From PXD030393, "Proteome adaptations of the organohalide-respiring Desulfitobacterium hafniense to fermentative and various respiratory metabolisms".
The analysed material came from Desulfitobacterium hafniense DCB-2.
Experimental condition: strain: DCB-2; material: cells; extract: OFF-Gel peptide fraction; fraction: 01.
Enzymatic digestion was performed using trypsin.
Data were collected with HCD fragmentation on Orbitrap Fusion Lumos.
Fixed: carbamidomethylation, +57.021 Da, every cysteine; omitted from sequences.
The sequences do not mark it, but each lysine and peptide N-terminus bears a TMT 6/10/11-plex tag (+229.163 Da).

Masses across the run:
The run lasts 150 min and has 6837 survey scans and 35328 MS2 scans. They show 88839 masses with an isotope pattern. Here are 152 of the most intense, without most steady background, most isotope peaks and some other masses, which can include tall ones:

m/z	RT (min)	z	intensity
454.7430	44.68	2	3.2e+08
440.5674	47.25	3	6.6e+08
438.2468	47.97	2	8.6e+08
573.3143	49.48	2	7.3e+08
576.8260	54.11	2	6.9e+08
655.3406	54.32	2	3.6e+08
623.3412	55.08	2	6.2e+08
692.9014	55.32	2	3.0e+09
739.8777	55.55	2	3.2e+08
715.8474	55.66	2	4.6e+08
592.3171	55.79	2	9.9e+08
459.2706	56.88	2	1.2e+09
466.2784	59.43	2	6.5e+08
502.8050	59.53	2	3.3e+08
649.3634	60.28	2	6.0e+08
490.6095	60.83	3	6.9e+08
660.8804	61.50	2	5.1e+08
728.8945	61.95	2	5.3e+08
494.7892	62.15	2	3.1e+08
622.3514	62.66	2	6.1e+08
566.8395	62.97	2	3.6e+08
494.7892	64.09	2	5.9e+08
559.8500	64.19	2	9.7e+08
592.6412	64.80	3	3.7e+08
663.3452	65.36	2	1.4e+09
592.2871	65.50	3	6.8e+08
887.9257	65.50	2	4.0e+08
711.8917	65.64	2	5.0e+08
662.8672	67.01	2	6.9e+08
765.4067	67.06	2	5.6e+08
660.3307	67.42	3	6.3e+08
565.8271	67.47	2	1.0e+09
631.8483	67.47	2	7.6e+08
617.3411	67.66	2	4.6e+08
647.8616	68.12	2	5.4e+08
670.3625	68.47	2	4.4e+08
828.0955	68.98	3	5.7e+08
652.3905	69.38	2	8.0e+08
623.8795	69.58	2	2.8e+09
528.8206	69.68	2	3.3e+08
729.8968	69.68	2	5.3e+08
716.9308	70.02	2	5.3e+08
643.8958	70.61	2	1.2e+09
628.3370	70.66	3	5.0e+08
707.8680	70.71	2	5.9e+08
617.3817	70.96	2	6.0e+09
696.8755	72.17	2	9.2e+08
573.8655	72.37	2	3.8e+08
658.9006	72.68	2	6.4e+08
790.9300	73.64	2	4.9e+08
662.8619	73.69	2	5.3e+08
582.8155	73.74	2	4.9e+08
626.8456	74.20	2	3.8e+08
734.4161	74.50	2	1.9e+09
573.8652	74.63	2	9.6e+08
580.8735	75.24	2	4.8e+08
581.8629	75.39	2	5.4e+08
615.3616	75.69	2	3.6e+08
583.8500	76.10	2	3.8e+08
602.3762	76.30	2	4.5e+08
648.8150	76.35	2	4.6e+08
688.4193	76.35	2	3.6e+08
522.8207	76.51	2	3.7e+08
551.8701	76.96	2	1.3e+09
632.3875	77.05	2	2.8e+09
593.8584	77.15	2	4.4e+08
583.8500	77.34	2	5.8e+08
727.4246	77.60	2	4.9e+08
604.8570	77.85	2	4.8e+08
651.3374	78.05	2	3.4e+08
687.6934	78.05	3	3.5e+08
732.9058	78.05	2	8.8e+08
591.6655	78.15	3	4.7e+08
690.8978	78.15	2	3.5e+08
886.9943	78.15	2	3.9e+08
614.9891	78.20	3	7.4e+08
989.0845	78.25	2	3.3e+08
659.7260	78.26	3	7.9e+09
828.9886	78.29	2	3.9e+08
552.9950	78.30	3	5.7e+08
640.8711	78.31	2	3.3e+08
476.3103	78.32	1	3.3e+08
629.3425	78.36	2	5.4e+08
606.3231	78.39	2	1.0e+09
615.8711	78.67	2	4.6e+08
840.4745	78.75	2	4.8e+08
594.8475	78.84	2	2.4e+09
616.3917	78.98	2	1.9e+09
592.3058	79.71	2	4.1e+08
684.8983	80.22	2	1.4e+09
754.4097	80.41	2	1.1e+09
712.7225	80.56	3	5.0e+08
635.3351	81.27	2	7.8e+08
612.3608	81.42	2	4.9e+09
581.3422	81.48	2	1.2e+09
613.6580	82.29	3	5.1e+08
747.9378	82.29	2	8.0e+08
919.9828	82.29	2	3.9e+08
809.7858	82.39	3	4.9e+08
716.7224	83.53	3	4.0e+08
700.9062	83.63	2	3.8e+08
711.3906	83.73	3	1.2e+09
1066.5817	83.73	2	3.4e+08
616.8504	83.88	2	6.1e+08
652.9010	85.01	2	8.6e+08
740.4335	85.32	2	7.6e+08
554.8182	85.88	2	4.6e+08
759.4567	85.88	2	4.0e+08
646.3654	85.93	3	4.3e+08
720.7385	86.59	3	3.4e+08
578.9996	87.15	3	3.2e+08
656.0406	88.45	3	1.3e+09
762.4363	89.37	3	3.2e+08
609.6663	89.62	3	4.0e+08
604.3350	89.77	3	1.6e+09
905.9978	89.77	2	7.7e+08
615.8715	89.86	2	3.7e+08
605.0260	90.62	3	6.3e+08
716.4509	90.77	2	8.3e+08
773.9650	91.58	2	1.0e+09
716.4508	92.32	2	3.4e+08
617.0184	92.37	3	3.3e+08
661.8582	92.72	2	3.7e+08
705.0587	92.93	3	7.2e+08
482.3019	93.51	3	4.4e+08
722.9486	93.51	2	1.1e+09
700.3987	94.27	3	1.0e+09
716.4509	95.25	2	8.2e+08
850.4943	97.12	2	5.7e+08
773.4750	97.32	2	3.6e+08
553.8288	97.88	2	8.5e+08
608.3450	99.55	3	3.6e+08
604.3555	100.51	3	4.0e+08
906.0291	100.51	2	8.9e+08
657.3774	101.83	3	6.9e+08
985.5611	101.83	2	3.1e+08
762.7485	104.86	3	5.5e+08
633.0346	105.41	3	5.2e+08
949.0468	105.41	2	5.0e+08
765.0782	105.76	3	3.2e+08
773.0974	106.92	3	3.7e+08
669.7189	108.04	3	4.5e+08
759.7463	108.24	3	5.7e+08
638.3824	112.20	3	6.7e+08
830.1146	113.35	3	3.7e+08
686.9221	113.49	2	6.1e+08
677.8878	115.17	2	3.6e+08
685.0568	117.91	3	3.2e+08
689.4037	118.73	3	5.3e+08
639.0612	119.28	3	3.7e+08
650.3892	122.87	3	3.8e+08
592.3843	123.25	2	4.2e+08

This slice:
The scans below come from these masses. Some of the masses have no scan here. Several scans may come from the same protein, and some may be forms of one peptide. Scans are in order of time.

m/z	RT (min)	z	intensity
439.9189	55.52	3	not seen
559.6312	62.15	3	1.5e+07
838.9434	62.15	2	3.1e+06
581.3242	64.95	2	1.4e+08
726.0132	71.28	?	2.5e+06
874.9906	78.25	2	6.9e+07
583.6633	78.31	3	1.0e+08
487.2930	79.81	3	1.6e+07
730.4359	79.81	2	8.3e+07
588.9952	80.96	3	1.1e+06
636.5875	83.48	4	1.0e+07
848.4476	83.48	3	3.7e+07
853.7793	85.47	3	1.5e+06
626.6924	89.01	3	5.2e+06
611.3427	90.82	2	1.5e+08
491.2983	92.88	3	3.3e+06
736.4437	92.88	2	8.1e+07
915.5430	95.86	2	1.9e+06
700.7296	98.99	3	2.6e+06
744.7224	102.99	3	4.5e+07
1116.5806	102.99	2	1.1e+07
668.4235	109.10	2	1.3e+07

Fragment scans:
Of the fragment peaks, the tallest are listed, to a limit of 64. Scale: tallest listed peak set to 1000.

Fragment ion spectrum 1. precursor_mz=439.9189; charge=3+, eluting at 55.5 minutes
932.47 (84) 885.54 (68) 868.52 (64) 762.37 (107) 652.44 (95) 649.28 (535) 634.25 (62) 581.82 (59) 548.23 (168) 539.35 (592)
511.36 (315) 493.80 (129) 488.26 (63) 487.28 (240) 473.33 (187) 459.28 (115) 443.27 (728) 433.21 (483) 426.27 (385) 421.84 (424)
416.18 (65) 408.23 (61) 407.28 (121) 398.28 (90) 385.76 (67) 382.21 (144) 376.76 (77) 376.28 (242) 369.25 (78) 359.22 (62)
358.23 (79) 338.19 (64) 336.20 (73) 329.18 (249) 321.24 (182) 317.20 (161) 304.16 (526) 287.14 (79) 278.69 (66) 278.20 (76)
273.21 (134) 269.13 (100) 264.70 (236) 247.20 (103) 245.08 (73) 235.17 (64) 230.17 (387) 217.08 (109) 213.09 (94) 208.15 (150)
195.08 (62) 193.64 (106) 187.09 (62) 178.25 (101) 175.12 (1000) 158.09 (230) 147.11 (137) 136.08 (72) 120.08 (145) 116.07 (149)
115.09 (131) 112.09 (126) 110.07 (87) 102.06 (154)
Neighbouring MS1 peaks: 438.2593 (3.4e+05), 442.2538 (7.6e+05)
Annotated peaks:
- 175.12: y1 +R
- 304.16: y2 +E
- 433.21: y3 +E
- 548.23: y4 +D
- 649.28: y5 +T
- 762.37: y6 +I
- 932.47: y8 +GL
- 193.64: b1^2 +R
- 278.69: b3^2 +GL
- 385.76: b5^2 +IT
- 885.54: b6 +D
- 443.27: b6^2
- 158.09: y1-NH3
- 287.14: y2-NH3
- 416.18: y3-NH3
- 426.27: b2-NH3
- 539.35: b3-NH3
- 652.44: b4-NH3
- 376.76: b5-H2O^2
- 868.52: b6-NH3
- 217.08: internal-TD
- 245.08: internal-DE
- 102.06: imm E
- 112.09: imm R-NH3
- 230.17: intact tag
Peptide matches:
1. RGLITDEER: very high
Protein: DNA-directed RNA polymerase subunit beta' (rpoC, Q250N9)

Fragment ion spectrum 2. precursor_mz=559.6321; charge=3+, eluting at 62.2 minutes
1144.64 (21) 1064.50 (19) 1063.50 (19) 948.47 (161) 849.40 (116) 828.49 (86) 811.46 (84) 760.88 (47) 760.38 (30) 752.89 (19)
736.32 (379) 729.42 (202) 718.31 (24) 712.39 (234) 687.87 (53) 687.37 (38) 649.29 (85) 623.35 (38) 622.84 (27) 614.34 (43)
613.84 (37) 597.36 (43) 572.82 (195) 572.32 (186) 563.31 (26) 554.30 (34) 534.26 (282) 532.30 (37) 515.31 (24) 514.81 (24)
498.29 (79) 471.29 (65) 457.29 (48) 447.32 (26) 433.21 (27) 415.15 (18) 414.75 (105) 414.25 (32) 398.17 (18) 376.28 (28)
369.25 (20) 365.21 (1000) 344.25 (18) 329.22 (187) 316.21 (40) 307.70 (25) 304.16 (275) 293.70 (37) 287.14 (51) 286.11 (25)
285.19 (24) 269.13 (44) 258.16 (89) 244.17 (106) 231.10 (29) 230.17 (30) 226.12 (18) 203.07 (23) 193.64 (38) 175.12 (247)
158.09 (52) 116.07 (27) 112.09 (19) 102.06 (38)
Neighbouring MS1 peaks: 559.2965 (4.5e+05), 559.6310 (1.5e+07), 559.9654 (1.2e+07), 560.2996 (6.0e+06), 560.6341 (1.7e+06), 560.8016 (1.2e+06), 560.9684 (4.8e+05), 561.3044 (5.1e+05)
Annotated peaks:
- 175.12: y1 +R
- 304.16: y2 +E
- 433.21: y3 +E
- 534.26: y4 +T
- 649.29: y5 +D
- 736.32: y6 +S
- 849.40: y7 +I
- 948.47: y8 +V
- 1063.50: y9 +D
- 193.64: b1^2 +R
- 258.16: b2^2 +E
- 307.70: b3^2 +V
- 729.42: b4 +D
- 365.21: b4^2
- 828.49: b5 +V
- 414.75: b5^2
- 471.29: b6^2 +I
- 514.81: b7^2 +S
- 572.32: b8^2 +D
- 622.84: b9^2 +T
- 687.37: b10^2 +E
- 158.09: y1-NH3
- 287.14: y2-NH3
- 718.31: y6-H2O
- 498.29: b2-NH3
- 597.36: b3-NH3
- 712.39: b4-NH3
- 811.46: b5-NH3
- 563.31: b8-H2O^2
- 613.84: b9-H2O^2
- 203.07: internal-SD
- 231.10: internal-TE
- 102.06: imm E
- 112.09: imm R-NH3
- 230.17: intact tag
- 515.31: b7^2 iso1
- 572.82: b8^2 iso1
- 614.34: b9-H2O^2 iso1
- 623.35: b9^2 iso1
- 687.87: b10^2 iso1
- 1064.50: y9 iso1
Peptide matches:
1. REVDVISDTEER: very high
Protein: DNA-directed RNA polymerase subunit beta' (rpoC, Q250N9)

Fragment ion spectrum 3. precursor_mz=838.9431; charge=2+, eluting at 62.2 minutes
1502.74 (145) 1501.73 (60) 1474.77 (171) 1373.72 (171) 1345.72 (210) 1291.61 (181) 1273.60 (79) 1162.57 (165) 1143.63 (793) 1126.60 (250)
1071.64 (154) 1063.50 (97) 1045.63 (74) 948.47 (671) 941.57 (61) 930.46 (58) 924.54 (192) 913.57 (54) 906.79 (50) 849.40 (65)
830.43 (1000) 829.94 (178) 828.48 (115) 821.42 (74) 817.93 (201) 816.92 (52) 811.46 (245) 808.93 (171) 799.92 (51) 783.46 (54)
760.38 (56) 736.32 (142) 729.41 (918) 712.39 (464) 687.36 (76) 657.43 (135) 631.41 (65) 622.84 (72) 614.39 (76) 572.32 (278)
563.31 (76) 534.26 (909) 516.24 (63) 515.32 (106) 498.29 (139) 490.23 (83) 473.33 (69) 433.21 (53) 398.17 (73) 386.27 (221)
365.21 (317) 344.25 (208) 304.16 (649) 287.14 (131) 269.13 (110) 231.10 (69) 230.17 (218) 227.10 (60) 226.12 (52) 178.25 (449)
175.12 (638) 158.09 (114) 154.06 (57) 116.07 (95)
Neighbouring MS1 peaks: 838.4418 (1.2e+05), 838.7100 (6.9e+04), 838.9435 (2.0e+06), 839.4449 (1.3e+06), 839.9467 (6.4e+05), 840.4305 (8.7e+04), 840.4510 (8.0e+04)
The same neutral mass as scan 2, in a different charge state and at about the same time. Shared peaks include that scan's y1, y2, y3, y4, y6, y7, y8 and y9.
Annotated peaks:
- 175.12: y1 +R
- 304.16: y2 +E
- 433.21: y3 +E
- 534.26: y4 +T
- 736.32: y6 +SD
- 849.40: y7 +I
- 948.47: y8 +V
- 1063.50: y9 +D
- 1162.57: y10 +V
- 1291.61: y11 +E
- 386.27: b1 +R
- 515.32: b2 +E
- 614.39: b3 +V
- 729.41: b4 +D
- 828.48: b5 +V
- 941.57: b6 +I
- 1143.63: b8 +SD
- 572.32: b8^2
- 622.84: b9^2 +T
- 1373.72: b10 +E
- 687.36: b10^2
- 158.09: y1-NH3
- 287.14: y2-NH3
- 516.24: y4-H2O
- 930.46: y8-H2O
- 1273.60: y11-H2O
- 498.29: b2-NH3
- 712.39: b4-NH3
- 811.46: b5-NH3
- 924.54: b6-NH3
- 1126.60: b8-NH3
- 563.31: b8-H2O^2
- 913.57: a6
- 1345.72: a10
- 829.94: precursor-H2O^2
- 830.43: precursor-NH3^2
- 231.10: internal-TE
- 230.17: intact tag
Peptide matches:
1. REVDVISDTEER: very high
Protein: DNA-directed RNA polymerase subunit beta' (rpoC, Q250N9)

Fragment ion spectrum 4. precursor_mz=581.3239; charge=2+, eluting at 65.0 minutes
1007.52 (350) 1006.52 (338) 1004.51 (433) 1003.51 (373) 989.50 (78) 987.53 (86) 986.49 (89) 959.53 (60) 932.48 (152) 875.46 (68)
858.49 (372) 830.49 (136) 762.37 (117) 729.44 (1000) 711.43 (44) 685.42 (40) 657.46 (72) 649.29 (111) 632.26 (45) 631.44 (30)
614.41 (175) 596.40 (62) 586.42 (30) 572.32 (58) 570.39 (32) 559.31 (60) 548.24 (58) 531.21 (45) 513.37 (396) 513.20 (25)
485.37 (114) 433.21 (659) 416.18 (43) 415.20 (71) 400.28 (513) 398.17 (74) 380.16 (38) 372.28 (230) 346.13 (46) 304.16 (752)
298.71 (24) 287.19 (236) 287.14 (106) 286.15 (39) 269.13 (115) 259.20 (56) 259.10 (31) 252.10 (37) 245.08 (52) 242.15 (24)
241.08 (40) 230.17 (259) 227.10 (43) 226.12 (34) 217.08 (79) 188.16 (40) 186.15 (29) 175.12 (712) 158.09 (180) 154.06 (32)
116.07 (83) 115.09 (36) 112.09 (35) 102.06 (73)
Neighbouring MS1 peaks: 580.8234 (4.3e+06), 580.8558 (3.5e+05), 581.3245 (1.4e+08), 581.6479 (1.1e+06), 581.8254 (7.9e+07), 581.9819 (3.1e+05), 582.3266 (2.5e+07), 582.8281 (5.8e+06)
Compared with scan 1, this peptide measures about 156.10 Da lighter. The peaks in common include scan 1's y1, y2, y3, y4, y5 and y6. Shifted by that mass: scan 1's b6 to 729.44 (b5 here).
Annotated peaks:
- 175.12: y1 +R
- 304.16: y2 +E
- 433.21: y3 +E
- 548.24: y4 +D
- 649.29: y5 +T
- 762.37: y6 +I
- 875.46: y7 +L
- 287.19: b1 +G
- 400.28: b2 +L
- 513.37: b3 +I
- 614.41: b4 +T
- 729.44: b5 +D
- 858.49: b6 +E
- 987.53: b7 +E
- 158.09: y1-NH3
- 286.15: y2-H2O
- 287.14: y2-NH3
- 415.20: y3-H2O
- 416.18: y3-NH3
- 531.21: y4-NH3
- 632.26: y5-NH3
- 596.40: b4-H2O
- 711.43: b5-H2O
- 259.20: a1
- 372.28: a2
- 485.37: a3
- 586.42: a4
- 830.49: a6
- 959.53: a7
- 572.32: precursor-H2O^2
- 217.08: internal-TD
- 241.08: internal-EE-H2O
- 245.08: internal-DE
- 259.10: internal-EE
- 346.13: internal-TDE
- 102.06: imm E
- 112.09: imm R-NH3
- 230.17: intact tag
Peptide matches:
1. GLITDEER: very high
Protein: DNA-directed RNA polymerase subunit beta' (rpoC, Q250N9)

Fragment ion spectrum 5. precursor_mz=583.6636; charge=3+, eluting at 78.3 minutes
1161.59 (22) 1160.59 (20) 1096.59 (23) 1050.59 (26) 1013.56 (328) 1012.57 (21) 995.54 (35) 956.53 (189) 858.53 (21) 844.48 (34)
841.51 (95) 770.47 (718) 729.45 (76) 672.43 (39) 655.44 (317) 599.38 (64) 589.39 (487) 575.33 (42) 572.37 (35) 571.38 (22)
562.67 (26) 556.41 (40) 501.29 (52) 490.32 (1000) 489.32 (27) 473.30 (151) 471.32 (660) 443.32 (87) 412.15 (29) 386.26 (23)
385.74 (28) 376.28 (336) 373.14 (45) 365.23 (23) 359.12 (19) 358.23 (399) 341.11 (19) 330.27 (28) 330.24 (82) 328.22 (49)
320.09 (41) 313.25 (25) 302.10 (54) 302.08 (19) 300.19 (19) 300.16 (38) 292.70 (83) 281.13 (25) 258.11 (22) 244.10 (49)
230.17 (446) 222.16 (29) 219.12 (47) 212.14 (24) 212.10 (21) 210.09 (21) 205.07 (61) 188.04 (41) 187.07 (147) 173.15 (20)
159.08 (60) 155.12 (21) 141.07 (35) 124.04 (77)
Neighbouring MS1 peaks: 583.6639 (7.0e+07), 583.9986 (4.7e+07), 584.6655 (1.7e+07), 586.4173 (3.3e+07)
Annotated peaks:
- 376.28: y1 +K
- 490.32: y2 +N
- 589.39: y3 +V
- 358.23: b1 +Q
- 471.32: b2 +I
- 655.44: b4 +LA
- 770.47: b5 +D
- 841.51: b6 +A
- 956.53: b7 +D
- 1013.56: b8 +G
- 1160.59: b9 +M[Oxidation]
- 473.30: y2-NH3
- 571.38: y3-H2O
- 572.37: y3-NH3
- 672.43: y4-CH4SO
- 729.45: y5-CH4SO
- 844.48: y6-CH4SO
- 995.54: b8-H2O
- 1096.59: b9-CH4SO
- 330.24: a1
- 443.32: a2
- 556.41: a3
- 159.08: internal-AD-CO
- 187.07: internal-AD
- 205.07: internal-GM[Oxidation]
- 244.10: internal-ADG
- 258.11: internal-ADA
- 300.16: internal-LAD
- 302.10: internal-DAD
- 320.09: internal-DGM[Oxidation]
- 359.12: internal-DADG
- 373.14: internal-ADAD
- 230.17: intact tag
- 1161.59: b9 iso1
Peptide matches:
1. QILADADGM[Oxidation]VNK: very high
Protein: DNA-directed RNA polymerase subunit beta' (rpoC, Q250N9)

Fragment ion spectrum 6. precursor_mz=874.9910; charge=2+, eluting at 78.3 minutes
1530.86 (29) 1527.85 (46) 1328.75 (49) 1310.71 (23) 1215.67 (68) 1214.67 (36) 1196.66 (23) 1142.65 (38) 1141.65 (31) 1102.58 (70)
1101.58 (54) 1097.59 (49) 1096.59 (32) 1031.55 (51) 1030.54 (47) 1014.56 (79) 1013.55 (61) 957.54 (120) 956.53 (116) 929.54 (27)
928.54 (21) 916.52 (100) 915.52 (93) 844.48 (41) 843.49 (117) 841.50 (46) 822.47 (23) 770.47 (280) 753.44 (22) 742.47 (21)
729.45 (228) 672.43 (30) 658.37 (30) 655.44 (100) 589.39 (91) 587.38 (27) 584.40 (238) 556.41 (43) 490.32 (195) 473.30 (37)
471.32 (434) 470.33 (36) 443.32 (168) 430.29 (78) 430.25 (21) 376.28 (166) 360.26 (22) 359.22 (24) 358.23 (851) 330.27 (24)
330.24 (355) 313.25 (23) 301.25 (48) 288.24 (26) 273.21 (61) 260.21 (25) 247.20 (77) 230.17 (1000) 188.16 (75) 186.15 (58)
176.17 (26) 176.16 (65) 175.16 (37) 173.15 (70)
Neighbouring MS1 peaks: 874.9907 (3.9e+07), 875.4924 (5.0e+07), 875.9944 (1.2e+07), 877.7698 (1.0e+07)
Same neutral mass as scan 5, at another charge and at about the same time. The peaks in common include that scan's b4, b5, b6, b7, b8, y1, y2 and y3.
Annotated peaks:
- 376.28: y1 +K
- 490.32: y2 +N
- 589.39: y3 +V
- 358.23: b1 +Q
- 471.32: b2 +I
- 584.40: b3 +L
- 655.44: b4 +A
- 770.47: b5 +D
- 841.50: b6 +A
- 956.53: b7 +D
- 1013.55: b8 +G
- 473.30: y2-NH3
- 672.43: y4-CH4SO
- 729.45: y5-CH4SO
- 844.48: y6-CH4SO
- 915.52: y7-CH4SO
- 1030.54: y8-CH4SO
- 1101.58: y9-CH4SO
- 1214.67: y10-CH4SO
- 753.44: b5-NH3
- 1096.59: b9-CH4SO
- 330.24: a1
- 443.32: a2
- 556.41: a3
- 742.47: a5
- 928.54: a7
- 230.17: intact tag
- 916.52: y7-CH4SO iso1
- 957.54: b7 iso1
- 1031.55: y8-CH4SO iso1
- 1102.58: y9-CH4SO iso1
Peptide matches:
1. QILADADGM[Oxidation]VNK: very high
Protein: DNA-directed RNA polymerase subunit beta' (rpoC, Q250N9)

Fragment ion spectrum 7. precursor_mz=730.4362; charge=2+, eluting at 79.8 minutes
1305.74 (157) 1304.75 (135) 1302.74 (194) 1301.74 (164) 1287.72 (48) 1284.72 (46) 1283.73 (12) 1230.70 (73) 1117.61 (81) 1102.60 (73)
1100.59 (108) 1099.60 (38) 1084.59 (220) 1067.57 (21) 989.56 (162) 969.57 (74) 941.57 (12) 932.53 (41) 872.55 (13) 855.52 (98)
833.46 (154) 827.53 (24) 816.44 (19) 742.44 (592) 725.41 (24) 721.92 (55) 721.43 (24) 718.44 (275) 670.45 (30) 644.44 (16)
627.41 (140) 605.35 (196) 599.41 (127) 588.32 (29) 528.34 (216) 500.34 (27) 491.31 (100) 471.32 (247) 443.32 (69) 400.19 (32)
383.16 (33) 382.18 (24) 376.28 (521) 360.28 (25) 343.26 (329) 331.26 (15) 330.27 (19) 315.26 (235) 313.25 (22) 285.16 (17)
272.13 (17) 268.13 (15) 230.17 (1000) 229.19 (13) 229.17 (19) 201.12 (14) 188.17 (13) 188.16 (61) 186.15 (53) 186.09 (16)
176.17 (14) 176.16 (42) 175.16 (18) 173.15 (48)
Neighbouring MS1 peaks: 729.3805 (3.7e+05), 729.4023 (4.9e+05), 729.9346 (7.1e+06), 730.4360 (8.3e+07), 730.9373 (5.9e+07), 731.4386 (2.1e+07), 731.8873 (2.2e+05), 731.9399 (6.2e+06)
Annotated peaks:
- 376.28: y1 +K
- 491.31: y2 +D
- 605.35: y3 +N
- 718.44: y4 +I
- 833.46: y5 +D
- 932.53: y6 +V
- 989.56: y7 +G
- 1117.61: y8 +Q
- 343.26: b1 +L
- 471.32: b2 +Q
- 528.34: b3 +G
- 627.41: b4 +V
- 742.44: b5 +D
- 855.52: b6 +I
- 969.57: b7 +N
- 1084.59: b8 +D
- 588.32: y3-NH3
- 816.44: y5-NH3
- 1099.60: y8-H2O
- 1100.59: y8-NH3
- 725.41: b5-NH3
- 1067.57: b8-NH3
- 315.26: a1
- 443.32: a2
- 500.34: a3
- 599.41: a4
- 827.53: a6
- 941.57: a7
- 721.43: precursor-H2O^2
- 721.92: precursor-NH3^2
- 186.09: internal-QG
- 272.13: internal-GVD
- 285.16: internal-QGV
- 400.19: internal-QGVD
- 230.17: intact tag
Peptide matches:
1. LQGVDINDK: very high
Protein: DNA-directed RNA polymerase subunit beta' (rpoC, Q250N9)

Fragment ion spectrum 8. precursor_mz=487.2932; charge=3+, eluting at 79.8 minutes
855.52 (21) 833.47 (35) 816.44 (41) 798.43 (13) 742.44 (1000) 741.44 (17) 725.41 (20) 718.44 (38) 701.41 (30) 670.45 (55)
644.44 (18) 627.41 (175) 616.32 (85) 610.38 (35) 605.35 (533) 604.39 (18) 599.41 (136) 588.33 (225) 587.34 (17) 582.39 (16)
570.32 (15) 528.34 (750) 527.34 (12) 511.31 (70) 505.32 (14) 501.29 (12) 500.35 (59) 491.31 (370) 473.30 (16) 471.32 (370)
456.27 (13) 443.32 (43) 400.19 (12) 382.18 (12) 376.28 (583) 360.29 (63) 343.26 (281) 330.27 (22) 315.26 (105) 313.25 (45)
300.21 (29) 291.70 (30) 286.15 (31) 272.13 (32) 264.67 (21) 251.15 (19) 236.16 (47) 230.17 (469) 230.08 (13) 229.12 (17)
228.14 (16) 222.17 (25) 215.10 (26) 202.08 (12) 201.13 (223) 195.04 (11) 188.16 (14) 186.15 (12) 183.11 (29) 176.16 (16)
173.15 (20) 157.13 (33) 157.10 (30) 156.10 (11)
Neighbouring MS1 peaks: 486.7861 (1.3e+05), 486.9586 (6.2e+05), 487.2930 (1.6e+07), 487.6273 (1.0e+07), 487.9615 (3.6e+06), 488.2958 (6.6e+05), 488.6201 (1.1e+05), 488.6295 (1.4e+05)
The same neutral mass as scan 7, in a different charge state and at about the same time. Recurring here: that scan's b4, b5, b6, y1, y2, y3, y4 and y5.
Annotated peaks:
- 376.28: y1 +K
- 491.31: y2 +D
- 605.35: y3 +N
- 718.44: y4 +I
- 833.47: y5 +D
- 343.26: b1 +L
- 471.32: b2 +Q
- 528.34: b3 +G
- 627.41: b4 +V
- 742.44: b5 +D
- 855.52: b6 +I
- 473.30: y2-H2O
- 587.34: y3-H2O
- 588.33: y3-NH3
- 701.41: y4-NH3
- 816.44: y5-NH3
- 511.31: b3-NH3
- 610.38: b4-NH3
- 725.41: b5-NH3
- 315.26: a1
- 443.32: a2
- 500.35: a3
- 599.41: a4
- 157.10: internal-GV
- 201.13: internal-DI-CO
- 202.08: internal-ND-CO
- 215.10: internal-VD
- 228.14: internal-IN
- 229.12: internal-DI
- 230.08: internal-ND
- 272.13: internal-GVD
- 400.19: internal-QGVD
- 230.17: intact tag
Peptide matches:
1. LQGVDINDK: very high
Protein: DNA-directed RNA polymerase subunit beta' (rpoC, Q250N9)

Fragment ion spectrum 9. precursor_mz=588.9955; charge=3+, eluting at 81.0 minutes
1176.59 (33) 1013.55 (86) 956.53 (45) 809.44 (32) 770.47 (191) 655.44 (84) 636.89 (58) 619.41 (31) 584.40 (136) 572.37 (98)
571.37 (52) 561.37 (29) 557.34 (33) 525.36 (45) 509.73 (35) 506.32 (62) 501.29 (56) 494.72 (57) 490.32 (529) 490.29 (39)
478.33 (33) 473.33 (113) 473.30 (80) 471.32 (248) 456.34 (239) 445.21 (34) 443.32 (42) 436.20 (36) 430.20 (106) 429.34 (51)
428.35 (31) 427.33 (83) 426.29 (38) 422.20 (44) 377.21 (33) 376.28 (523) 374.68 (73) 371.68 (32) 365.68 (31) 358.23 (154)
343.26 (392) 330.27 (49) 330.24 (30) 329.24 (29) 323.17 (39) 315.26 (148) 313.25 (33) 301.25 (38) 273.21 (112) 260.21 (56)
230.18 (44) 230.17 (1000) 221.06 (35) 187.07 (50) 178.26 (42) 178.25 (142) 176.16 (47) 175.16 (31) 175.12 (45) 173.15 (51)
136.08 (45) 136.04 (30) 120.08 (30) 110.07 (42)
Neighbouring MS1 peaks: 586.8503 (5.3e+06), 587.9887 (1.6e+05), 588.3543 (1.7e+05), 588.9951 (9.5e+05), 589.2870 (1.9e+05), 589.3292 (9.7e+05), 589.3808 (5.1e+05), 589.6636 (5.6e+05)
Relative to scan 5, the neutral mass is about 16.00 Da heavier. Recurring here: that scan's b1, b2, b4, b5, b7, b8, y1 and y2. Shifted by that mass: that scan's b9 to 1176.59.
Annotated peaks:
- 376.28: y1 +K
- 490.32: y2 +N
- 809.44: y5 +GM[Dioxidation]V
- 358.23: b1 +Q
- 471.32: b2 +I
- 584.40: b3 +L
- 655.44: b4 +A
- 770.47: b5 +D
- 956.53: b7 +AD
- 1013.55: b8 +G
- 1176.59: b9 +M[Dioxidation]
- 473.30: y2-NH3
- 572.37: y3-NH3
- 330.24: a1
- 443.32: a2
- 230.17: intact tag
Peptide matches:
1. QILADADGM[Dioxidation]VNK: high
Protein: DNA-directed RNA polymerase subunit beta' (rpoC, Q250N9)

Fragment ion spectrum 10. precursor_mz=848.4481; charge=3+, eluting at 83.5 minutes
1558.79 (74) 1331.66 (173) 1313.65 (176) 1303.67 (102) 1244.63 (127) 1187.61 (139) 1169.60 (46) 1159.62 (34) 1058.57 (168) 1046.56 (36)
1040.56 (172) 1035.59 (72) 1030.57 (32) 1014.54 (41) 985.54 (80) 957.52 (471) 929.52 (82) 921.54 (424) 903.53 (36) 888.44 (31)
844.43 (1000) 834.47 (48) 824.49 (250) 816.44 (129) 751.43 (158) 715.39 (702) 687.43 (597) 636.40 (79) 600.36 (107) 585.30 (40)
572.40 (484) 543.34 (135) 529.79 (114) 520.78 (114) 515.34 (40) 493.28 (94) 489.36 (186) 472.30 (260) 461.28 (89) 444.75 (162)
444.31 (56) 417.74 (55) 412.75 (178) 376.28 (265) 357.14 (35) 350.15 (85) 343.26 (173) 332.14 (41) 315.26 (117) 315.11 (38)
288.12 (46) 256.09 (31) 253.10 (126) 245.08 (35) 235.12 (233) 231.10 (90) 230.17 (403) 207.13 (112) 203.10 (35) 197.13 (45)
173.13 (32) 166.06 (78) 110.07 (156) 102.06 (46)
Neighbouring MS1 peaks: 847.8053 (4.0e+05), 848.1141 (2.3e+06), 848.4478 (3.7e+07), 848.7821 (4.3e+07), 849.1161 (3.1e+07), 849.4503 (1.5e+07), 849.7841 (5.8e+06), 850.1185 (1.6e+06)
Annotated peaks:
- 376.28: y1 +K
- 489.36: y2 +L
- 636.40: y3 +M[Oxidation]
- 751.43: y4 +D
- 444.75: y5^2 +H
- 985.54: y6 +P
- 493.28: y6^2
- 343.26: b1 +I
- 472.30: b2 +E
- 543.34: b3 +A
- 600.36: b4 +G
- 715.39: b5 +D
- 844.43: b6 +E
- 957.52: b7 +L
- 1058.57: b8 +T
- 1187.61: b9 +E
- 1244.63: b10 +G
- 1331.66: b11 +S
- 1558.79: b13 +IN
- 572.40: y3-CH4SO
- 687.43: y4-CH4SO
- 824.49: y5-CH4SO
- 412.75: y5-CH4SO^2
- 921.54: y6-CH4SO
- 461.28: y6-CH4SO^2
- 1035.59: y7-CH4SO
- 1040.56: b8-H2O
- 1169.60: b9-H2O
- 1313.65: b11-H2O
- 888.44: b15-NH3^2
- 315.26: a1
- 444.31: a2
- 515.34: a3
- 816.44: a6
- 929.52: a7
- 1030.57: a8
- 1159.62: a9
- 1303.67: a11
- 203.10: internal-TE-CO
- 207.13: internal-PH-CO
- 231.10: internal-TE
- 235.12: internal-PH
- 245.08: internal-DE
- 253.10: internal-HD
- 288.12: internal-TEG
- 350.15: internal-PHD
- 102.06: imm E
- 110.07: imm H
- 230.17: intact tag
Peptide matches:
1. IEAGDELTEGSINPHDM[Oxidation]LK: very high
Protein: DNA-directed RNA polymerase subunit beta' (rpoC, Q250N9)

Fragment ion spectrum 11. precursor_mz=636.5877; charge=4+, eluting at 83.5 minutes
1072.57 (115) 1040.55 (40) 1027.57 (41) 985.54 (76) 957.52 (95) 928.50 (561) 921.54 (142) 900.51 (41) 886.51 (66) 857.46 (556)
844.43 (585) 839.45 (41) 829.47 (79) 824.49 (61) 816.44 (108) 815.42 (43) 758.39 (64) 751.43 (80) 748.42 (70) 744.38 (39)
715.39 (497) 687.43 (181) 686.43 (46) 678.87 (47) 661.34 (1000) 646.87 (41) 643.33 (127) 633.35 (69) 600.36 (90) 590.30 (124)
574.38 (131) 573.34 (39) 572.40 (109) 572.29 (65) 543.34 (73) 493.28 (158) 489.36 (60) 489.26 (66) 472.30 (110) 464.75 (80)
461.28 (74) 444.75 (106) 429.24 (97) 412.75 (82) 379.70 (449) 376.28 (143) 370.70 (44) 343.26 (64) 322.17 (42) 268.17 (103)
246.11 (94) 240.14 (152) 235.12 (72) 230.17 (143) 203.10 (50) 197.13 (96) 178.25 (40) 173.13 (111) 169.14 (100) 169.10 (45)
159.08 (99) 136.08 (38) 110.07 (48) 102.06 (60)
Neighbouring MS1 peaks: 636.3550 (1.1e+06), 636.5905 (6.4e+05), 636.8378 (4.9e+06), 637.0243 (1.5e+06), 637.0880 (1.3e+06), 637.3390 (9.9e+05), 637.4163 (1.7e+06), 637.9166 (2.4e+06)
Same neutral mass as scan 10, in a different charge state and at about the same time. The peaks in common include scan 10's b6, b7, y1, y2, y4, y5^2, y6 and y6^2.
Annotated peaks:
- 376.28: y1 +K
- 489.36: y2 +L
- 751.43: y4 +DM[Oxidation]
- 444.75: y5^2 +H
- 985.54: y6 +P
- 493.28: y6^2
- 678.87: y10^2
- 343.26: b1 +I
- 472.30: b2 +E
- 543.34: b3 +A
- 600.36: b4 +G
- 715.39: b5 +D
- 844.43: b6 +E
- 957.52: b7 +L
- 572.40: y3-CH4SO
- 687.43: y4-CH4SO
- 824.49: y5-CH4SO
- 412.75: y5-CH4SO^2
- 921.54: y6-CH4SO
- 461.28: y6-CH4SO^2
- 646.87: y10-CH4SO^2
- 1040.55: b8-H2O
- 816.44: a6
- 102.06: imm E
- 110.07: imm H
- 230.17: intact tag
Peptide matches:
1. IEAGDELTEGSINPHDM[Oxidation]LK: very high
Protein: DNA-directed RNA polymerase subunit beta' (rpoC, Q250N9)

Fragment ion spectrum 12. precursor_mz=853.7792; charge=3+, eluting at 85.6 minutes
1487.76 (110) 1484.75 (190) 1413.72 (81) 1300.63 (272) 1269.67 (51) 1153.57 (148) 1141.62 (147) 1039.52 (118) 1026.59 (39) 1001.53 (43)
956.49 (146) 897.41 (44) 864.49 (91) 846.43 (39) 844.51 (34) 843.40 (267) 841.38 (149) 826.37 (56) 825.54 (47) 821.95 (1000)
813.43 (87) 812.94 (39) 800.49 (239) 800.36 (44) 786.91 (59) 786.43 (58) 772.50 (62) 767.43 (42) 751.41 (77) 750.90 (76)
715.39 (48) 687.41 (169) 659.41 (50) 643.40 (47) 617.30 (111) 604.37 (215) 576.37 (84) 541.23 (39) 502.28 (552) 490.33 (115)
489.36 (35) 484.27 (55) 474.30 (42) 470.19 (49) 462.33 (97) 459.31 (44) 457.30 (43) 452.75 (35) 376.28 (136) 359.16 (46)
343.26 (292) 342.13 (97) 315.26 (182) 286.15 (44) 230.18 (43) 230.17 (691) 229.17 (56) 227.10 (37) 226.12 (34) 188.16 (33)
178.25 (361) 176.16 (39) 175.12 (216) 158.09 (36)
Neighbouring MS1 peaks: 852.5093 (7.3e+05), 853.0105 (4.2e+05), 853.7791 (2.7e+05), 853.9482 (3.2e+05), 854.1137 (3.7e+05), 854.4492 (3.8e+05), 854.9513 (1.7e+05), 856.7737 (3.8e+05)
Annotated peaks:
- 376.28: y1 +K
- 489.36: y2 +L
- 767.43: y4 +DM[Dioxidation]
- 452.75: y5^2 +H
- 1001.53: y6 +P
- 343.26: b1 +I
- 715.39: b5
- 315.26: a1
- 230.17: intact tag
Peptide matches:
1. IEAGDELTEGSINPHDM[Dioxidation]LK: low
Protein: DNA-directed RNA polymerase subunit beta' (rpoC, Q250N9), if the peptide is right

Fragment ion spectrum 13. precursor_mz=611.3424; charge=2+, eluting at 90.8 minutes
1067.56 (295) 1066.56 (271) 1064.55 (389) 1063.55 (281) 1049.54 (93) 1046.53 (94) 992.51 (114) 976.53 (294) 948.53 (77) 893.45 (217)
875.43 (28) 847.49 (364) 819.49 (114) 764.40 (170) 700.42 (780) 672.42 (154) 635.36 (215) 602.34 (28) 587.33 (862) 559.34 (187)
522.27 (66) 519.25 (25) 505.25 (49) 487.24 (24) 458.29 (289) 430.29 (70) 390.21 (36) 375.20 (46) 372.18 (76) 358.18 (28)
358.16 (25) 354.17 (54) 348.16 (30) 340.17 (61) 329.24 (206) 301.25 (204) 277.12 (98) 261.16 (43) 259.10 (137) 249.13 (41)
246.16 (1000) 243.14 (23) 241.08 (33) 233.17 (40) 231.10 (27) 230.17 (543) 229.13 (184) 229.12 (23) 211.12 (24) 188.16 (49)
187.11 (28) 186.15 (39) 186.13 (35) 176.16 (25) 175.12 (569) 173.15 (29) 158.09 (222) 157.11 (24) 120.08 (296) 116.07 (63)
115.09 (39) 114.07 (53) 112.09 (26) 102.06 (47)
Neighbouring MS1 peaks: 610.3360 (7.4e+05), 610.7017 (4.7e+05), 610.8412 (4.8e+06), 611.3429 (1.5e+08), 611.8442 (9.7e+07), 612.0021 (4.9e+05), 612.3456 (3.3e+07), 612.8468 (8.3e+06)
Annotated peaks:
- 175.12: y1 +R
- 246.16: y2 +A
- 375.20: y3 +E
- 522.27: y4 +F
- 635.36: y5 +L
- 764.40: y6 +E
- 893.45: y7 +E
- 329.24: b1 +V
- 458.29: b2 +E
- 587.33: b3 +E
- 700.42: b4 +L
- 847.49: b5 +F
- 976.53: b6 +E
- 157.11: y1-H2O
- 158.09: y1-NH3
- 229.13: y2-NH3
- 358.18: y3-NH3
- 505.25: y4-NH3
- 875.43: y7-H2O
- 301.25: a1
- 430.29: a2
- 559.34: a3
- 672.42: a4
- 819.49: a5
- 948.53: a6
- 602.34: precursor-H2O^2
- 231.10: internal-EE-CO
- 233.17: internal-LF-CO
- 241.08: internal-EE-H2O
- 243.14: internal-EL
- 249.13: internal-FE-CO
- 259.10: internal-EE
- 261.16: internal-LF
- 277.12: internal-FE
- 348.16: internal-FEA
- 354.17: internal-EEL-H2O
- 372.18: internal-EEL
- 390.21: internal-ELF
- 519.25: internal-EELF
- 102.06: imm E
- 112.09: imm R-NH3
- 120.08: imm F
- 230.17: intact tag
Peptide matches:
1. VEELFEAR: very high
Protein: DNA-directed RNA polymerase subunit beta' (rpoC, Q250N9)

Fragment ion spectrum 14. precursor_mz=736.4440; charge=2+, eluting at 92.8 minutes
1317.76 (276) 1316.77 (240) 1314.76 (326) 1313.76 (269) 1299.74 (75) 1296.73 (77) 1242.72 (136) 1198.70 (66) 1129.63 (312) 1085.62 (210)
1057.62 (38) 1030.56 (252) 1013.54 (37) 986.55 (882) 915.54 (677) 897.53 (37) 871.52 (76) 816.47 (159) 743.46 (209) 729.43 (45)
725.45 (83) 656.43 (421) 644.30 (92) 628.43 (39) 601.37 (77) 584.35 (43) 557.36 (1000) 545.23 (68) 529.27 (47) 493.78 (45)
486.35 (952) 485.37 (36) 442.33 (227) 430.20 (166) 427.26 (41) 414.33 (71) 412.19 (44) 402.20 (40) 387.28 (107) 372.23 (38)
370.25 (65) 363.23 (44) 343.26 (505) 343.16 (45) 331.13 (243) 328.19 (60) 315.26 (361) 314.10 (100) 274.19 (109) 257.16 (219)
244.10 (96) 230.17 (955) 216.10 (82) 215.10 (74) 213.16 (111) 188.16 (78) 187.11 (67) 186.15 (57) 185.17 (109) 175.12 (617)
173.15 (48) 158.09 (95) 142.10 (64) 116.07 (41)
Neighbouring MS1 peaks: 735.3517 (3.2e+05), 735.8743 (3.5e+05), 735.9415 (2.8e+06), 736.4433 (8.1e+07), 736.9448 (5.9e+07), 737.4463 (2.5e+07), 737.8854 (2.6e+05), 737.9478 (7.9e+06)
Annotated peaks:
- 175.12: y1 +R
- 274.19: y2 +V
- 387.28: y3 +I
- 486.35: y4 +V
- 601.37: y5 +D
- 729.43: y6 +Q
- 816.47: y7 +S
- 915.54: y8 +V
- 1030.56: y9 +D
- 1129.63: y10 +V
- 343.26: b1 +L
- 442.33: b2 +V
- 557.36: b3 +D
- 656.43: b4 +V
- 743.46: b5 +S
- 871.52: b6 +Q
- 986.55: b7 +D
- 1085.62: b8 +V
- 1198.70: b9 +I
- 158.09: y1-NH3
- 257.16: y2-NH3
- 370.25: y3-NH3
- 584.35: y5-NH3
- 897.53: y8-H2O
- 1013.54: y9-NH3
- 725.45: b5-H2O
- 315.26: a1
- 414.33: a2
- 628.43: a4
- 1057.62: a8
- 185.17: internal-VI-CO
- 187.11: internal-VS
- 213.16: internal-VI
- 215.10: internal-VD
- 216.10: internal-SQ
- 244.10: internal-QD
- 328.19: internal-DVI
- 331.13: internal-SQD
- 343.16: internal-QDV
- 427.26: internal-DVIV
- 430.20: internal-DVSQ
- 230.17: intact tag
Peptide matches:
1. LVDVSQDVIVR: very high
Protein: DNA-directed RNA polymerase subunit beta' (rpoC, Q250N9)

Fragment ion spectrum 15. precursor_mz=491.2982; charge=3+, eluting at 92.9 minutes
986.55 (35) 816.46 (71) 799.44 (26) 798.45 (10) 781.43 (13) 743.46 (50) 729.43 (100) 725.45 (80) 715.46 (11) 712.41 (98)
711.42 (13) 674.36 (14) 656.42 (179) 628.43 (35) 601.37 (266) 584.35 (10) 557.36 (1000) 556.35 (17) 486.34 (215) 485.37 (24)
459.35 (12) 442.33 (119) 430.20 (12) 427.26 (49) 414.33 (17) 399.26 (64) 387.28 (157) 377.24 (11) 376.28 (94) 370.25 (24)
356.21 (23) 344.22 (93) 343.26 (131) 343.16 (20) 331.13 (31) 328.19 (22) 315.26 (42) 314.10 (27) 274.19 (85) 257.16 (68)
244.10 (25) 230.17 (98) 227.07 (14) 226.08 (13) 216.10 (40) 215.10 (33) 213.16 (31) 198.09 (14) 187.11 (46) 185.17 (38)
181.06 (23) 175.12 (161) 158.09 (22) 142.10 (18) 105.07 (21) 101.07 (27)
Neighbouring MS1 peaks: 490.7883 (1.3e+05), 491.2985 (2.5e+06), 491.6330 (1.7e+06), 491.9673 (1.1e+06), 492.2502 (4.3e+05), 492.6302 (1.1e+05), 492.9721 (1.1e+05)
Same neutral mass as scan 14, at another charge and at about the same time. The peaks in common include scan 14's b7, y1, y2, y3, y4, y5, y6 and y7.
Annotated peaks:
- 175.12: y1 +R
- 274.19: y2 +V
- 387.28: y3 +I
- 486.34: y4 +V
- 601.37: y5 +D
- 729.43: y6 +Q
- 816.46: y7 +S
- 343.26: b1 +L
- 442.33: b2 +V
- 557.36: b3 +D
- 656.42: b4 +V
- 743.46: b5 +S
- 986.55: b7 +QD
- 158.09: y1-NH3
- 257.16: y2-NH3
- 370.25: y3-NH3
- 584.35: y5-NH3
- 711.42: y6-H2O
- 712.41: y6-NH3
- 356.21: y6-H2O^2
- 798.45: y7-H2O
- 799.44: y7-NH3
- 725.45: b5-H2O
- 315.26: a1
- 414.33: a2
- 628.43: a4
- 715.46: a5
- 185.17: internal-VI-CO
- 187.11: internal-VS
- 198.09: internal-SQ-H2O
- 213.16: internal-VI
- 215.10: internal-VD
- 216.10: internal-SQ
- 244.10: internal-QD
- 328.19: internal-DVI
- 331.13: internal-SQD
- 343.16: internal-QDV
- 430.20: internal-DVSQ
- 101.07: imm Q
- 230.17: intact tag
Peptide matches:
1. LVDVSQDVIVR: very high
Protein: DNA-directed RNA polymerase subunit beta' (rpoC, Q250N9)

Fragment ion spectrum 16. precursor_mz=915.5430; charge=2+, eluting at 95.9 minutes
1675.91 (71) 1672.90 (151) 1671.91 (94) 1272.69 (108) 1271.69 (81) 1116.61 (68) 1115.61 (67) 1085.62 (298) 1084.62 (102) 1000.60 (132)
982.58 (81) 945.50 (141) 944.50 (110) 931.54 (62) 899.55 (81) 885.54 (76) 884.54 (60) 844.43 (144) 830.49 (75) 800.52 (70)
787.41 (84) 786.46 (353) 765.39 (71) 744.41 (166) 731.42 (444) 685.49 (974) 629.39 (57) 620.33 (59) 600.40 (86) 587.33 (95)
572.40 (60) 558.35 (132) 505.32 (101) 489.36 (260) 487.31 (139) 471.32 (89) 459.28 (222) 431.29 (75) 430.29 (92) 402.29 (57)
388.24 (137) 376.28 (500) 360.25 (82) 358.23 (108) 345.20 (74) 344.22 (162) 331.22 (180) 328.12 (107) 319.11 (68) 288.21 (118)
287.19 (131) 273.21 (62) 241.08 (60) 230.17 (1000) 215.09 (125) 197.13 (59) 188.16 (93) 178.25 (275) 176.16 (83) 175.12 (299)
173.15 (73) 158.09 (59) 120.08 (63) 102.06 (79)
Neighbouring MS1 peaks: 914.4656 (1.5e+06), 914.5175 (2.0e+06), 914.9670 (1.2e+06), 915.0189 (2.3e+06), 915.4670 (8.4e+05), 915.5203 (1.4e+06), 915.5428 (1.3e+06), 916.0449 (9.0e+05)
Annotated peaks:
- 376.28: y1 +K
- 505.32: y2 +E
- 731.42: y4 +PE
- 830.49: y5 +V
- 931.54: y6 +T
- 331.22: b1 +T
- 430.29: b2 +V
- 487.31: b3 +G
- 600.40: b4 +L
- 786.46: b6 +AD
- 899.55: b7 +I
- 1000.60: b8 +T
- 982.58: b8-H2O
- 402.29: a2
- 572.40: a4
- 102.06: imm E
- 230.17: intact tag
Peptide matches:
1. TVGLADITVPEEK: very high
Protein: DNA-directed RNA polymerase subunit beta' (rpoC, Q250N9)

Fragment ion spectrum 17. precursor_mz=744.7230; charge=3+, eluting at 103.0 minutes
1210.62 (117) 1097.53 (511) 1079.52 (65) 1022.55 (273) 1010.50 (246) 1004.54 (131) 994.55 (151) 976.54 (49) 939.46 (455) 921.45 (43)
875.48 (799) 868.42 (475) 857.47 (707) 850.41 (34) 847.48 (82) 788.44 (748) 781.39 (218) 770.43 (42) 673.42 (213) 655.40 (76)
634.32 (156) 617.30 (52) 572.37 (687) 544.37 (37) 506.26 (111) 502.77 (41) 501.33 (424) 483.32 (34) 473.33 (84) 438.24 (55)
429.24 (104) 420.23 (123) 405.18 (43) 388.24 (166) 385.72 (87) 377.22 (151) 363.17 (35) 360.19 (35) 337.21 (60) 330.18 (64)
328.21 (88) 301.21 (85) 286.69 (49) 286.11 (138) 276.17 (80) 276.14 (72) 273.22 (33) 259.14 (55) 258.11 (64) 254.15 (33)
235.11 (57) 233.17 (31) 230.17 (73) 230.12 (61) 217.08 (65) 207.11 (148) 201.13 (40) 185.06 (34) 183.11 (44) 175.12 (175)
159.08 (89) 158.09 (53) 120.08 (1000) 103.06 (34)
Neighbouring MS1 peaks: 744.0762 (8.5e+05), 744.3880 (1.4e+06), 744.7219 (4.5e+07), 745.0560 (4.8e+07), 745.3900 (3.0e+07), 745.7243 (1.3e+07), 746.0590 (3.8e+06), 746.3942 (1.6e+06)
Annotated peaks:
- 175.12: y1 +R
- 276.17: y2 +T
- 377.22: y3 +T
- 506.26: y4 +E
- 634.32: y5 +Q
- 781.39: y6 +F
- 868.42: y7 +S
- 939.46: y8 +A
- 1010.50: y9 +A
- 1097.53: y10 +S
- 1210.62: y11 +L
- 301.21: b1 +A
- 388.24: b2 +S
- 501.33: b3 +L
- 572.37: b4 +A
- 673.42: b5 +T
- 788.44: b6 +D
- 875.48: b7 +S
- 1022.55: b8 +F
- 158.09: y1-NH3
- 259.14: y2-NH3
- 360.19: y3-NH3
- 617.30: y5-NH3
- 850.41: y7-H2O
- 921.45: y8-H2O
- 1079.52: y10-H2O
- 483.32: b3-H2O
- 655.40: b5-H2O
- 770.43: b6-H2O
- 857.47: b7-H2O
- 1004.54: b8-H2O
- 273.22: a1
- 473.33: a3
- 544.37: a4
- 847.48: a7
- 994.55: a8
- 159.08: internal-SA
- 183.11: internal-SL-H2O
- 201.13: internal-SL
- 207.11: internal-SF-CO
- 217.08: internal-TD
- 230.12: internal-SAA
- 235.11: internal-SF
- 258.11: internal-QE
- 276.14: internal-FQ
- 363.17: internal-SFQ
- 405.18: internal-FQE
- 120.08: imm F
- 230.17: intact tag
Peptide matches:
1. ASLATDSFLSAASFQETTR: very high
Protein: DNA-directed RNA polymerase subunit beta' (rpoC, Q250N9)

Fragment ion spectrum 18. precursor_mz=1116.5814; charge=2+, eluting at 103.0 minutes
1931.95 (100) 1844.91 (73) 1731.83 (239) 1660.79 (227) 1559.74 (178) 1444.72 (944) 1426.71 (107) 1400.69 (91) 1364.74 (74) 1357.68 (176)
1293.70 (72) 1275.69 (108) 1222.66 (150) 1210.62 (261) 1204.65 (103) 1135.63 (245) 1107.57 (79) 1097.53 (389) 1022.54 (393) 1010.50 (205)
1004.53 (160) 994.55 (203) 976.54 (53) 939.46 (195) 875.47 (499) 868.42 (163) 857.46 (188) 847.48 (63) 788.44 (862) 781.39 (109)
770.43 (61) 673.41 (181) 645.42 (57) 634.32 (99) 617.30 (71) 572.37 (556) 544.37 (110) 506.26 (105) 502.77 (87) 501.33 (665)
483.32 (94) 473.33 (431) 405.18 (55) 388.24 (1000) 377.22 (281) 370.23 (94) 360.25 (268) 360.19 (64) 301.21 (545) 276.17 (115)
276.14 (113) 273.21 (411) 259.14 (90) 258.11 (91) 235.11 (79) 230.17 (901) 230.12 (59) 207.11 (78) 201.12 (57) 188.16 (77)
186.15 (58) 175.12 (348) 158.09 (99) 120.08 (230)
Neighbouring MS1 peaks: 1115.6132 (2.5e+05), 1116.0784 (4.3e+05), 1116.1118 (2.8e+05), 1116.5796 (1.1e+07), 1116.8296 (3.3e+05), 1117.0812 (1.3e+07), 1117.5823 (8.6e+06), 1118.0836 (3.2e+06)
The same neutral mass as scan 17, in a different charge state and at about the same time. Recurring here: scan 17's y4, y5, y6, y7, y8, y9, y10 and y11.
Annotated peaks:
- 175.12: y1 +R
- 276.17: y2 +T
- 377.22: y3 +T
- 506.26: y4 +E
- 634.32: y5 +Q
- 781.39: y6 +F
- 868.42: y7 +S
- 939.46: y8 +A
- 1010.50: y9 +A
- 1097.53: y10 +S
- 1210.62: y11 +L
- 1357.68: y12 +F
- 1444.72: y13 +S
- 1559.74: y14 +D
- 1660.79: y15 +T
- 1731.83: y16 +A
- 1844.91: y17 +L
- 1931.95: y18 +S
- 301.21: b1 +A
- 388.24: b2 +S
- 501.33: b3 +L
- 572.37: b4 +A
- 673.41: b5 +T
- 788.44: b6 +D
- 875.47: b7 +S
- 1022.54: b8 +F
- 1135.63: b9 +L
- 1222.66: b10 +S
- 1293.70: b11 +A
- 1364.74: b12 +A
- 158.09: y1-NH3
- 259.14: y2-NH3
- 360.19: y3-NH3
- 617.30: y5-NH3
- 1426.71: y13-H2O
- 370.23: b2-H2O
- 483.32: b3-H2O
- 770.43: b6-H2O
- 857.46: b7-H2O
- 1004.53: b8-H2O
- 1204.65: b10-H2O
- 1275.69: b11-H2O
- 273.21: a1
- 360.25: a2
- 473.33: a3
- 544.37: a4
- 645.42: a5
- 847.48: a7
- 994.55: a8
- 1107.57: precursor-H2O^2
- 201.12: internal-SL
- 207.11: internal-SF-CO
- 230.12: internal-SAA
- 235.11: internal-SF
- 258.11: internal-QE
- 276.14: internal-FQ
- 405.18: internal-FQE
- 120.08: imm F
- 230.17: intact tag
Peptide matches:
1. ASLATDSFLSAASFQETTR: very high
Protein: DNA-directed RNA polymerase subunit beta' (rpoC, Q250N9)

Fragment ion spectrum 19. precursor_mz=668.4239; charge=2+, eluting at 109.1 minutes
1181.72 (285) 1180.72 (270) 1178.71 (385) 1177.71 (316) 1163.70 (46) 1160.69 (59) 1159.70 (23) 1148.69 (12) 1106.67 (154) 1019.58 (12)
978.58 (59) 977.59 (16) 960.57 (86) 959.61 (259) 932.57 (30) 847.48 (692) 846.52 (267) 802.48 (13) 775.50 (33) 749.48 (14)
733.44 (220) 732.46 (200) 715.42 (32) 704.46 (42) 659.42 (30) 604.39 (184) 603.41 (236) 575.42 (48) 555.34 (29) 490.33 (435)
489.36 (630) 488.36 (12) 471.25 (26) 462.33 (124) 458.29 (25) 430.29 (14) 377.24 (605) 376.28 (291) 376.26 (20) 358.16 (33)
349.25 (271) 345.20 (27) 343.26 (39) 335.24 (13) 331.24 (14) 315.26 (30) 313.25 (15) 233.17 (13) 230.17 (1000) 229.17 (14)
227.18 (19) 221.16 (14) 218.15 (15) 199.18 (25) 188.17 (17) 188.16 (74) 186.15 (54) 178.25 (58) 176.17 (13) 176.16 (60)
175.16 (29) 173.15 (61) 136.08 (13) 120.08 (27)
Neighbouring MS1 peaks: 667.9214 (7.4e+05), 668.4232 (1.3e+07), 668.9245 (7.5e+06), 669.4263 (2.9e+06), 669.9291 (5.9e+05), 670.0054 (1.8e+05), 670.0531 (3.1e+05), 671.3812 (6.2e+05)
Annotated peaks:
- 376.28: y1 +K
- 489.36: y2 +L
- 604.39: y3 +D
- 733.44: y4 +E
- 846.52: y5 +L
- 959.61: y6 +L
- 377.24: b1 +F
- 490.33: b2 +L
- 603.41: b3 +L
- 732.46: b4 +E
- 847.48: b5 +D
- 960.57: b6 +L
- 715.42: y4-H2O
- 349.25: a1
- 462.33: a2
- 575.42: a3
- 704.46: a4
- 932.57: a6
- 659.42: precursor-H2O^2
- 199.18: internal-LL-CO
- 227.18: internal-LL
- 358.16: internal-LED
- 471.25: internal-LLED
- 120.08: imm F
- 230.17: intact tag
Peptide matches:
1. FLLEDLK: very high
Protein: DNA-directed RNA polymerase subunit beta' (rpoC, Q250N9)

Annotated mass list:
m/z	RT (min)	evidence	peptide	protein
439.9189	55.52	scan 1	RGLITDEER	rpoC
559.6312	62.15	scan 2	REVDVISDTEER	rpoC
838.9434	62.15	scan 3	REVDVISDTEER	rpoC
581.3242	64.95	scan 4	GLITDEER	rpoC
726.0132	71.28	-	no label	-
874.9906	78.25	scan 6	QILADADGM[Oxidation]VNK	rpoC
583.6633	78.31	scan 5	QILADADGM[Oxidation]VNK	rpoC
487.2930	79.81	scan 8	LQGVDINDK	rpoC
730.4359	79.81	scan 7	LQGVDINDK	rpoC
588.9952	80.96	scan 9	QILADADGM[Dioxidation]VNK	rpoC
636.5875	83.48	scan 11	IEAGDELTEGSINPHDM[Oxidation]LK	rpoC
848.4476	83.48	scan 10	IEAGDELTEGSINPHDM[Oxidation]LK	rpoC
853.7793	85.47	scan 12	IEAGDELTEGSINPHDM[Dioxidation]LK (only a guess)	rpoC, if the peptide is right
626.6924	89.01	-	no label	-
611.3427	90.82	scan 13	VEELFEAR	rpoC
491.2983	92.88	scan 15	LVDVSQDVIVR	rpoC
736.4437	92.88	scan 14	LVDVSQDVIVR	rpoC
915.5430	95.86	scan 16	TVGLADITVPEEK	rpoC
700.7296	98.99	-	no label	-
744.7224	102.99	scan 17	ASLATDSFLSAASFQETTR	rpoC
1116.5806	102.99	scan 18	ASLATDSFLSAASFQETTR	rpoC
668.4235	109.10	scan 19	FLLEDLK	rpoC

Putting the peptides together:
- Scans 1, 2, 3, 4, 5, 6, 7, 8, 9, 10, 11, 13, 14, 15, 16, 17, 18 and 19: 11 peptides of DNA-directed RNA polymerase subunit beta' (rpoC, Q250N9). These scans cover residues 619-631, 633-644, 651-659, 766-776, 809-815, 917-924, 948-959, 978-996, 1017-1025 and 1086-1104 of its 1161 residues. Scan 12 may belong here too.